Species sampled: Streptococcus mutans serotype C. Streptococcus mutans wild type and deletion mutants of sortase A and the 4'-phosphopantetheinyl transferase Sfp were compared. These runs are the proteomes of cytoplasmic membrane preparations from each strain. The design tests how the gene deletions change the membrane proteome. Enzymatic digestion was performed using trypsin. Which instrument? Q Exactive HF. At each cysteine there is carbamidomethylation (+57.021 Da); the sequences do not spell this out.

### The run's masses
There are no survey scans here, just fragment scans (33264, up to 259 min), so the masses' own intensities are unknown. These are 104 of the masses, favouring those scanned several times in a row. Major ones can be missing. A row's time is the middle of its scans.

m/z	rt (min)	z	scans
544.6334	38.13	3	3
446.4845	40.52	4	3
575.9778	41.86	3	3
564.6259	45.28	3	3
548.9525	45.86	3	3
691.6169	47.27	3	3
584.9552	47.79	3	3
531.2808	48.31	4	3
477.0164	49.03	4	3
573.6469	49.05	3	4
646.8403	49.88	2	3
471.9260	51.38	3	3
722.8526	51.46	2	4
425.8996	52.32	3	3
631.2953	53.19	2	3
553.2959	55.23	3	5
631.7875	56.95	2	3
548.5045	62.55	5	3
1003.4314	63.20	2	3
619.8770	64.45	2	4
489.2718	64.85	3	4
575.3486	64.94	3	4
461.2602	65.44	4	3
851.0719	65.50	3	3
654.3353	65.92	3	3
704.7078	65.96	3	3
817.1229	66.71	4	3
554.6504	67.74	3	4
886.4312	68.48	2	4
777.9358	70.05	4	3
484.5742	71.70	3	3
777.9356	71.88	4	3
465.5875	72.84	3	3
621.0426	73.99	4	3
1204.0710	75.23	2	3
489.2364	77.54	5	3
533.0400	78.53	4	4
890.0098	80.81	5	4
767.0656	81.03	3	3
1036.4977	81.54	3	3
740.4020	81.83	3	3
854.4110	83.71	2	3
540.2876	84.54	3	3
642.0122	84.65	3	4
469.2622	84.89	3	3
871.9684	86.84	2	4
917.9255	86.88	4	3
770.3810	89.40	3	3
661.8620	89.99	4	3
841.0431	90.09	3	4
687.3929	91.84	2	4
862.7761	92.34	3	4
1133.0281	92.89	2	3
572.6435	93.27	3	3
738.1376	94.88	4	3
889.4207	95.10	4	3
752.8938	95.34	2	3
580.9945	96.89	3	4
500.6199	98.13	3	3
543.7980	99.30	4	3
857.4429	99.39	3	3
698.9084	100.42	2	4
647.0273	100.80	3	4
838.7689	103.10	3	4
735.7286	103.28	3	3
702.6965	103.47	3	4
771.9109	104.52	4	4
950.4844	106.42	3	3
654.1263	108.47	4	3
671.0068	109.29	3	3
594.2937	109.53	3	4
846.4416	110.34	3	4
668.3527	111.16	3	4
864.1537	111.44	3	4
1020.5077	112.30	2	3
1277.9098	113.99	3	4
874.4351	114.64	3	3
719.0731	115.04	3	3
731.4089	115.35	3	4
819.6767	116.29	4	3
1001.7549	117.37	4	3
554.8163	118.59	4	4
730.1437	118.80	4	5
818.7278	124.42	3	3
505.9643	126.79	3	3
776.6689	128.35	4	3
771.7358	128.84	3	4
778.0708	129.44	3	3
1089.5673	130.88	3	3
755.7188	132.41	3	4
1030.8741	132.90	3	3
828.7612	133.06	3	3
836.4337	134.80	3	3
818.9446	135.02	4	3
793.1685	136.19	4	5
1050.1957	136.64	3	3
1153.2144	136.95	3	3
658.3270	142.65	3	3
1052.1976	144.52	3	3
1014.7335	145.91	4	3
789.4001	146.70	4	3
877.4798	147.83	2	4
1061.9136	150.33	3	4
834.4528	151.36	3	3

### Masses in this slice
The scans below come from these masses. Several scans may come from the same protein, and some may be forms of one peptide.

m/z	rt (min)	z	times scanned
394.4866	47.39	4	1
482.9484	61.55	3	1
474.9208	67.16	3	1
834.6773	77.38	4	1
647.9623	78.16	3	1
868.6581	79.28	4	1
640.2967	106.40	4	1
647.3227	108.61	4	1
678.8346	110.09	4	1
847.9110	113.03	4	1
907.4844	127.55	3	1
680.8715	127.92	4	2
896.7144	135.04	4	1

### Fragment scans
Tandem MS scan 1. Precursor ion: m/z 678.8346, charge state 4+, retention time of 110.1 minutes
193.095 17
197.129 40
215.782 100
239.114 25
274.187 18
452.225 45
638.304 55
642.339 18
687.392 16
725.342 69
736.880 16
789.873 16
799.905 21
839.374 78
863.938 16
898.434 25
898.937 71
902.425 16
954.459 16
Top hit: KGLDIDKIMMHLSDQFNSWNYR at M+1 (0.60)
Source protein: YrdC-like domain-containing protein (SMU_1377c, Q8DTG7), if the peptide is right
Labelled peaks: y3 at 452.225, y4 at 638.304, b6 at 642.339, y5 at 725.342, y6 at 839.374

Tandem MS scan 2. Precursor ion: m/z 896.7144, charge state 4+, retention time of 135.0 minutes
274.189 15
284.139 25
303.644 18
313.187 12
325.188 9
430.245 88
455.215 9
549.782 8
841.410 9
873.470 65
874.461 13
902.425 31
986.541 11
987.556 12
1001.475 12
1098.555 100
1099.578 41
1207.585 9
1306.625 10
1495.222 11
Top hit: ALAQLTPEIDAFYQKHWDEDILLGCILPWK (0.60)
Source protein: YrdC-like domain-containing protein (SMU_1377c, Q8DTG7), if the peptide is right
Labelled peaks: int LAQ at 313.187, y3 at 430.245, int PEID at 455.215, y7 at 873.470, y8 at 986.541

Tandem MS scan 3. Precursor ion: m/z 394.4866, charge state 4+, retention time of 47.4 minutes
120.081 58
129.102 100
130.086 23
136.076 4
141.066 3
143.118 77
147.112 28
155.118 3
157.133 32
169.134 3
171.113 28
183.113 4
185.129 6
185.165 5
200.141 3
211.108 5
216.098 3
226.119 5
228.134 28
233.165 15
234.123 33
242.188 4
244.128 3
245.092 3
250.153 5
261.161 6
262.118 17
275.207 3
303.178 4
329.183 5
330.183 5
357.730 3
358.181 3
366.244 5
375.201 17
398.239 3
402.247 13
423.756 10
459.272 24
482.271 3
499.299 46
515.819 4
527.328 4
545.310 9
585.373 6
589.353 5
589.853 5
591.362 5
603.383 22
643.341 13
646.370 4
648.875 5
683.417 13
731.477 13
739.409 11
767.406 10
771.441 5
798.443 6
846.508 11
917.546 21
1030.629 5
Top hit: AVINFLADKTNLKK (0.99)
Source protein: 4-alpha-glucanotransferase (malQ, A0AAX1K2T7)
Labelled peaks: Imm-F at 120.081, y1-18 at 129.102, y1-17 at 130.086, a2 at 143.118, y1 at 147.112, int LA-28 at 157.133, b2 at 171.113, int LA at 185.129, int IN-28 at 200.141, int TN at 216.098, int IN at 228.134, int FL-28 at 233.165, int NF-28 at 234.123, int LK at 242.188, int DK at 244.128, int FL at 261.161, int NF at 262.118, y2 at 275.207, int TNL at 329.183, y6-17(2+) at 357.730, y6(2+) at 366.244, int INF at 375.201, b4 at 398.239, y7(2+) at 423.756, y8(2+) at 459.272, y9(2+) at 515.819, b5 at 545.310, y5-18 at 585.373, y10(2+) at 589.353, y10(2+)+i at 589.853, y5 at 603.383, y11(2+) at 646.370, y6 at 731.477, y7 at 846.508, y8 at 917.546, y9 at 1030.629

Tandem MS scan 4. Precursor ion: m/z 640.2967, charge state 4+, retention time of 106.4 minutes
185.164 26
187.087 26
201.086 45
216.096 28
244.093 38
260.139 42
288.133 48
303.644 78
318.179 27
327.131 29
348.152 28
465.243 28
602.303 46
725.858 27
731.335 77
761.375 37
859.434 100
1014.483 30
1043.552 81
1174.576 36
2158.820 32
Top hit: NETWLDDYAEFMAIKEHFGNK (0.99)
Source protein: a variant or close relative of 4-alpha-glucanotransferase (malQ, A0AAX1K2T7)
Labelled peaks: int AE at 201.086, a2 at 216.096, b2 at 244.093, int TW-28 at 260.139, int TW at 288.133, y3 at 318.179, b3-18 at 327.131, int AEF at 348.152, y4 at 465.243, y5 at 602.303, y12(2+) at 725.858, y6 at 731.335, y13(2+) at 761.375, y7 at 859.434, y17(2+) at 1014.483, y9 at 1043.552, y10 at 1174.576

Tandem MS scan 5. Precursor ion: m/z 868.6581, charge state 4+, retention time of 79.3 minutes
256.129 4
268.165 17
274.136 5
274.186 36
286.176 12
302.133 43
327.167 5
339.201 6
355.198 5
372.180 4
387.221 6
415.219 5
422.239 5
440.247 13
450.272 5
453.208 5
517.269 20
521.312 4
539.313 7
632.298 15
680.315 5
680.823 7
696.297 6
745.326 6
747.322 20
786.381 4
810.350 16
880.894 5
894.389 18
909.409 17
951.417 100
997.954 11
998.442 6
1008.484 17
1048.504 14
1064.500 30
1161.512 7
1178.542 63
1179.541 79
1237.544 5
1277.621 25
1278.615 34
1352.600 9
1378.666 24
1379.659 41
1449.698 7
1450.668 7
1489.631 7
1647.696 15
Top hit: SVDIPHHYVQNSVAYIGTHDNDVVNGWYDR at M+1 (0.80) / SVDIPHHYVQN(deam)SVAYIGTHDNDVVNGWYDR (0.15)
The 1 Da shift has two readings: isotope or deamidation.
Source protein: 4-alpha-glucanotransferase (malQ, A0AAX1K2T7)
Labelled peaks for the first candidate: a3 at 274.136, b3 at 302.133, a4 at 387.221, b4 at 415.219, y3 at 453.208, b12-18(2+) at 680.315, b12-17(2+) at 680.823, y5 at 696.297, y12(2+) at 745.326, b7 at 786.381, y6 at 810.350, y15(2+) at 880.894, y7 at 909.409, y17(2+) at 997.954, y8 at 1008.484, b9 at 1048.504, y10 at 1237.544, y11 at 1352.600, b25-17(2+) at 1379.659, y12 at 1489.631, y14 at 1647.696

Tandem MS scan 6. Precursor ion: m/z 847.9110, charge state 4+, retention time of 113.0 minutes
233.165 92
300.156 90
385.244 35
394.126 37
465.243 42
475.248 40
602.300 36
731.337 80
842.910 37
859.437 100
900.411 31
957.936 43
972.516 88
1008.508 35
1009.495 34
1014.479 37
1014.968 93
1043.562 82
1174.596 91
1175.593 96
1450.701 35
Against scan 4, this peptide measures about 830.46 Da heavier. Recurring here: scan 4's y4, y5, y6, y7, y9, y10 and y17(2+).
Top hit: LALFEEKNETWLDDYAEFMAIKEHFGNK (0.90)
Source protein: a variant or close relative of 4-alpha-glucanotransferase (malQ, A0AAX1K2T7)
Labelled peaks: y4 at 465.243, y5 at 602.300, y6 at 731.337, y14(2+) at 842.910, y7 at 859.437, y15(2+) at 900.411, y16(2+) at 957.936, y8 at 972.516, y17(2+) at 1014.479, y9 at 1043.562, y10 at 1174.596, b10 at 1175.593, y12 at 1450.701

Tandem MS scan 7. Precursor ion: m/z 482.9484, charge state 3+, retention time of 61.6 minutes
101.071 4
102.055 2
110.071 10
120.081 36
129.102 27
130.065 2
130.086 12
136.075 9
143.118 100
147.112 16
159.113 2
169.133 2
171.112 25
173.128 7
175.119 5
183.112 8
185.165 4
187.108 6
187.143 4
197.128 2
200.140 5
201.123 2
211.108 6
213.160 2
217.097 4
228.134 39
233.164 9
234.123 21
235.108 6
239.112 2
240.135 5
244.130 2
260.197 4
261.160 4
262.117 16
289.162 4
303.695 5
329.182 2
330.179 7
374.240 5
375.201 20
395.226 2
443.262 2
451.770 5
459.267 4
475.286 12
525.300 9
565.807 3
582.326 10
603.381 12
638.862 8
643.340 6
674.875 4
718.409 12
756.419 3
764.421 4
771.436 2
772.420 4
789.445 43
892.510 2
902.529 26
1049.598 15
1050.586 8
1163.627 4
Against scan 3, the neutral mass is about 128.09 Da lighter. The peaks in common include scan 3's b2 and y1. Moved by the same mass, divided by the ion's charge: scan 3's y5 to 475.286 (y4 here), y6 to 603.381 (y5 here), y7 to 718.409 (y6 here), y8 to 789.445 (y7 here), y8(2+) to 395.226 (y7(2+) here).
Top hit: AVINFLADKTNLK (0.99)
Source protein: 4-alpha-glucanotransferase (malQ, A0AAX1K2T7)
Labelled peaks: Imm-F at 120.081, y1-18 at 129.102, y1-17 at 130.086, a2 at 143.118, y1 at 147.112, b2 at 171.112, int VI-28 at 185.165, int IN-28 at 200.140, int VI at 213.160, int IN at 228.134, int FL-28 at 233.164, int NF-28 at 234.123, int DK at 244.130, y2 at 260.197, int FL at 261.160, int NF at 262.117, int TNL at 329.182, y3 at 374.240, int INF at 375.201, y7(2+) at 395.226, y8(2+) at 451.770, y12(3+) at 459.267, y4 at 475.286, y9(2+) at 525.300, y10(2+) at 582.326, y5 at 603.381, y11(2+) at 638.862, y6 at 718.409, y7-18 at 771.436, y7-17 at 772.420, y7 at 789.445, y8 at 902.529, y9 at 1049.598, y10 at 1163.627

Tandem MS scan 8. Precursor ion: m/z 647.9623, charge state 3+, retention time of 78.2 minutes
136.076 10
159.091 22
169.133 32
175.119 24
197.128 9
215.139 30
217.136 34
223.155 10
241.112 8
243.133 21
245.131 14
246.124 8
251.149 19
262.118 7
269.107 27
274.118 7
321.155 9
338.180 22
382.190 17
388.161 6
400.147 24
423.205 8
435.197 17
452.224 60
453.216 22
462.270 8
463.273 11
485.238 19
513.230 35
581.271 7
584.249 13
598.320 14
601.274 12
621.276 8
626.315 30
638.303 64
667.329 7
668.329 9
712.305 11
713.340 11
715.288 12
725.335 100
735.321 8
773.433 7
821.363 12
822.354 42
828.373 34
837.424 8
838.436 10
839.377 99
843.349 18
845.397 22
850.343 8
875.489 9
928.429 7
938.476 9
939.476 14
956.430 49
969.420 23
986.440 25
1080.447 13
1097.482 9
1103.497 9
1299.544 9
Top hit: IMMHLSDQFNSWNYR (0.99)
Source protein: YrdC-like domain-containing protein (SMU_1377c, Q8DTG7)
Labelled peaks: Imm-Y at 136.076, Imm-W at 159.091, y1 at 175.119, a2 at 217.136, int HL-28 at 223.155, int MH-28 at 241.112, b2 at 245.131, int SW-28 at 246.124, int HL at 251.149, int FN at 262.118, int MH at 269.107, int SW at 274.118, y2-17 at 321.155, y2 at 338.180, int MHL at 382.190, int NSW at 388.161, int MMH at 400.147, y3-17 at 435.197, y3 at 452.224, a4 at 485.238, b4 at 513.230, a5 at 598.320, y4-17 at 621.276, b5 at 626.315, y4 at 638.303, b6 at 713.340, y5 at 725.335, y6-18 at 821.363, y6-17 at 822.354, b7 at 828.373, y6 at 839.377, b8 at 956.430, y7-17 at 969.420, y7 at 986.440, y8-17 at 1097.482, b9 at 1103.497, y10-17 at 1299.544

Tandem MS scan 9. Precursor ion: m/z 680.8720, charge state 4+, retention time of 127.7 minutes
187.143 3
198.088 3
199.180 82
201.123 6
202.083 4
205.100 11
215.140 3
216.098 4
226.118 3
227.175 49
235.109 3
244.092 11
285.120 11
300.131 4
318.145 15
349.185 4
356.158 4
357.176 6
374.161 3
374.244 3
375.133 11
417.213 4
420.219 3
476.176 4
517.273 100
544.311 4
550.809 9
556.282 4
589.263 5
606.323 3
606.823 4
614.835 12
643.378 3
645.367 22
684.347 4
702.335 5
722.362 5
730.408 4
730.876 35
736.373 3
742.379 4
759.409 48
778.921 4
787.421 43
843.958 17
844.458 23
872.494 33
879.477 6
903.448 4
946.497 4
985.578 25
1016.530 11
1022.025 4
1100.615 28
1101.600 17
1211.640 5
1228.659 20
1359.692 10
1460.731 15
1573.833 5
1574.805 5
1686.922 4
Top hit: LLFSTVSNTAILTMQDLLNKPASSR (0.99)
Source protein: 4-alpha-glucanotransferase (malQ, A0AAX1K2T7)
Labelled peaks: int LT-28 at 187.143, int NT-18 at 198.088, a2 at 199.180, int TV at 201.123, int SN at 202.083, int LT at 215.140, int NT at 216.098, b2 at 227.175, int FS at 235.109, int QD at 244.092, y3 at 349.185, int QDL at 357.176, b3 at 374.244, int MQD at 375.133, y4 at 420.219, y5 at 517.273, b5-18 at 544.311, y10(2+) at 550.809, y11-17(2+) at 606.323, y11-17(2+)+i at 606.823, y11(2+) at 614.835, b6-18 at 643.378, y6 at 645.367, y13-17(2+) at 722.362, b7-18 at 730.408, y13(2+) at 730.876, y7-17 at 742.379, y7 at 759.409, y14(2+) at 787.421, y15(2+) at 843.958, b8-18 at 844.458, y8 at 872.494, y16(2+) at 879.477, b9-17 at 946.497, y9 at 985.578, b10-18 at 1016.530, y19-17(2+) at 1022.025, y10 at 1100.615, y11-17 at 1211.640, y11 at 1228.659, y12 at 1359.692, y14 at 1573.833, y15 at 1686.922

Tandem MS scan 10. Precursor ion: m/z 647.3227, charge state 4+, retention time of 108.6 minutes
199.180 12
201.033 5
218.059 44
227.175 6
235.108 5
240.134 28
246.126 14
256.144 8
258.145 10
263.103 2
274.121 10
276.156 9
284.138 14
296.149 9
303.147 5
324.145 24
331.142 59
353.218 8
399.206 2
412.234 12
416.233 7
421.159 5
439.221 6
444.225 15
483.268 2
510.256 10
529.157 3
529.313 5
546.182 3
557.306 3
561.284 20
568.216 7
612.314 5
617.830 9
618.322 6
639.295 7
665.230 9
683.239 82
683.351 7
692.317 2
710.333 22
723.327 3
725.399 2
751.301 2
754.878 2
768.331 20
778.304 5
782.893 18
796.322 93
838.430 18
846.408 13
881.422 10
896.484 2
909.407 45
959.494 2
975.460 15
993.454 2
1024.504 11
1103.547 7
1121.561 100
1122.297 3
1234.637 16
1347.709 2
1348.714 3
Top hit: HWDEDILLGCILPWKAEAYEK (0.99)
Source protein: YrdC-like domain-containing protein (SMU_1377c, Q8DTG7)
Labelled peaks: int IL-28 at 199.180, int GC at 218.059, int IL at 227.175, int AY at 235.108, int CI-28 at 246.126, int PW-28 at 256.144, y2-18 at 258.145, int CI at 274.121, y2 at 276.156, int PW at 284.138, a2 at 296.149, b2 at 324.145, int LGC at 331.142, int PWK at 412.234, b3-18 at 421.159, y3 at 439.221, int LLGC at 444.225, int PWKA at 483.268, y4 at 510.256, int WDED at 546.182, y9(2+) at 561.284, b4 at 568.216, int PWKAE at 612.314, y10(2+) at 617.830, y5 at 639.295, b5-18 at 665.230, b5 at 683.239, int PWKAEA at 683.351, y6-18 at 692.317, y6 at 710.333, a6 at 768.331, b6-18 at 778.304, y13(2+) at 782.893, b6 at 796.322, y7 at 838.430, b7 at 909.407, y8 at 1024.504, y9-18 at 1103.547, y9 at 1121.561, y10 at 1234.637, y11 at 1347.709, y11+i at 1348.714

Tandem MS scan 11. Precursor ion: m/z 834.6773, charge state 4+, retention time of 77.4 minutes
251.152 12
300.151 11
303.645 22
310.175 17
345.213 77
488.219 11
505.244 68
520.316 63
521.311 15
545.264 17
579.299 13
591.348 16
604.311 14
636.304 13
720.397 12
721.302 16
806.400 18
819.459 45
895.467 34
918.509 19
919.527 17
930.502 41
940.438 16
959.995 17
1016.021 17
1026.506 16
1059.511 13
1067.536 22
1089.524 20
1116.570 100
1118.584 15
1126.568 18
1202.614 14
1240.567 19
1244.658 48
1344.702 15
Top hit: TKHIHWDGNLSQEGFEIVKGEGGVIVCPTK (0.90)
Source protein: YrdC-like domain-containing protein (SMU_1377c, Q8DTG7)
Labelled peaks: int HI at 251.152, y3 at 345.213, y4-17 at 488.219, y4 at 505.244, b9(2+) at 545.264, y5 at 604.311, y14-17(2+) at 720.397, y17(2+) at 895.467, y9 at 930.502, b16(2+) at 940.438, y18(2+) at 959.995, y20(2+) at 1067.536, b9 at 1089.524, y11 at 1116.570, b10 at 1202.614, y12 at 1244.658

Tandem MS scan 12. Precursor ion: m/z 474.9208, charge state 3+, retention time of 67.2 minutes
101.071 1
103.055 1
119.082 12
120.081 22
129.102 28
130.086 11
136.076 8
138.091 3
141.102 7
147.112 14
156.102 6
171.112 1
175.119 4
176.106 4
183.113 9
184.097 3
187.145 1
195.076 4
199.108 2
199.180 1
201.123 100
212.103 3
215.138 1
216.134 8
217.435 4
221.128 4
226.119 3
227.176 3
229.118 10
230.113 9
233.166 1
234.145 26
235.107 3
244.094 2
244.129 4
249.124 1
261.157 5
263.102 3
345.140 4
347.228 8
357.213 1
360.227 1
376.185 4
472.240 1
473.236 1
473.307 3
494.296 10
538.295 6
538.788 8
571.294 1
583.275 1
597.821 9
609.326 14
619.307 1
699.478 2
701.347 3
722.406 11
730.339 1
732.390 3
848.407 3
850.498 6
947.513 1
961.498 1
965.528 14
Top hit: DLTQDKIDFLSK (0.99)
Source protein: 4-alpha-glucanotransferase (malQ, A0AAX1K2T7)
Labelled peaks: Imm-Q at 101.071, Imm-F at 120.081, y1-18 at 129.102, y1-17 at 130.086, y1 at 147.112, int LT-28 at 187.145, a2 at 201.123, int TQ-18 at 212.103, int LT at 215.138, y2-18 at 216.134, b2 at 229.118, int TQ at 230.113, int FL-28 at 233.166, y2 at 234.145, int DF-28 at 235.107, int QD at 244.094, int DK at 244.129, int FL at 261.157, int DF at 263.102, int TQD at 345.140, y3 at 347.228, int DKI at 357.213, int IDF at 376.185, int DKID at 472.240, int TQDK at 473.236, y4 at 494.296, y9-18(2+) at 538.295, y9-17(2+) at 538.788, y10(2+) at 597.821, y5 at 609.326, b6 at 701.347, y6 at 722.406, y7 at 850.498, y8-18 at 947.513, y8 at 965.528

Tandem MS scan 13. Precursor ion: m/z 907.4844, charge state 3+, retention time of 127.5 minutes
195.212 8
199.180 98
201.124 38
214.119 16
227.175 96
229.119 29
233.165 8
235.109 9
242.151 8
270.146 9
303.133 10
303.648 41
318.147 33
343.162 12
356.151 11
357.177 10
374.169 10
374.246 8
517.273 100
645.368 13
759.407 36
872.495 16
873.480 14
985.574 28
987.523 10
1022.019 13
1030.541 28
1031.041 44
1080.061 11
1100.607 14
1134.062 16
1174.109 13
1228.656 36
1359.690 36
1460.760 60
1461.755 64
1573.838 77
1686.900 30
The same neutral mass as scan 9, in a different charge state and at about the same time. Shared peaks include scan 9's y7, y8, y9, y10, y11, y12, y14 and y15.
Top hit: LLFSTVSNTAILTMQDLLNKPASSR (0.90)
Source protein: 4-alpha-glucanotransferase (malQ, A0AAX1K2T7)
Labelled peaks: a2 at 199.180, int TV at 201.124, b2 at 227.175, int DL at 229.119, int FS at 235.109, int PASS at 343.162, int QDL at 357.177, int SNTA at 374.169, b3 at 374.246, y5 at 517.273, y6 at 645.368, y7 at 759.407, y8 at 872.495, y9 at 985.574, y19-17(2+) at 1022.019, y19(2+) at 1030.541, y19(2+)+i at 1031.041, y20(2+) at 1080.061, y10 at 1100.607, y22(2+) at 1174.109, y11 at 1228.656, y12 at 1359.690, y13 at 1460.760, y13+i at 1461.755, y14 at 1573.838, y15 at 1686.900

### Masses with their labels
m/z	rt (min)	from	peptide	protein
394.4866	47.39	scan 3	AVINFLADKTNLKK	malQ
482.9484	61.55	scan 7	AVINFLADKTNLK	malQ
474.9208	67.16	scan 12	DLTQDKIDFLSK	malQ
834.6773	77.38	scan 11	TKHIHWDGNLSQEGFEIVKGEGGVIVCPTK	YrdC-like domain-containing protein (Q8DTG7)
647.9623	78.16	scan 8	IMMHLSDQFNSWNYR	YrdC-like domain-containing protein (Q8DTG7)
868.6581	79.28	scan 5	SVDIPHHYVQNSVAYIGTHDNDVVNGWYDR at M+1 (uncertain)	malQ
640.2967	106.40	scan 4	NETWLDDYAEFMAIKEHFGNK	a variant or close relative of malQ
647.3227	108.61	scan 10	HWDEDILLGCILPWKAEAYEK	YrdC-like domain-containing protein (Q8DTG7)
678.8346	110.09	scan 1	KGLDIDKIMMHLSDQFNSWNYR at M+1 (uncertain)	YrdC-like domain-containing protein (Q8DTG7), if the peptide is right
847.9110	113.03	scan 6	LALFEEKNETWLDDYAEFMAIKEHFGNK	a variant or close relative of malQ
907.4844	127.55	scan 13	LLFSTVSNTAILTMQDLLNKPASSR	malQ
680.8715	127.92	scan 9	LLFSTVSNTAILTMQDLLNKPASSR	malQ
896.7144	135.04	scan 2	ALAQLTPEIDAFYQKHWDEDILLGCILPWK (uncertain)	YrdC-like domain-containing protein (Q8DTG7), if the peptide is right

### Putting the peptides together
- Scans 3, 4, 5, 6, 7, 9, 12 and 13: 7 peptides of 4-alpha-glucanotransferase (malQ, A0AAX1K2T7) or of its close relatives.
- Scans 8, 10 and 11: 3 peptides of YrdC-like domain-containing protein (SMU_1377c, Q8DTG7). These scans cover residues 2-31, 86-106 and 242-256 of its 261 residues. Scans 1 and 2 may belong here too.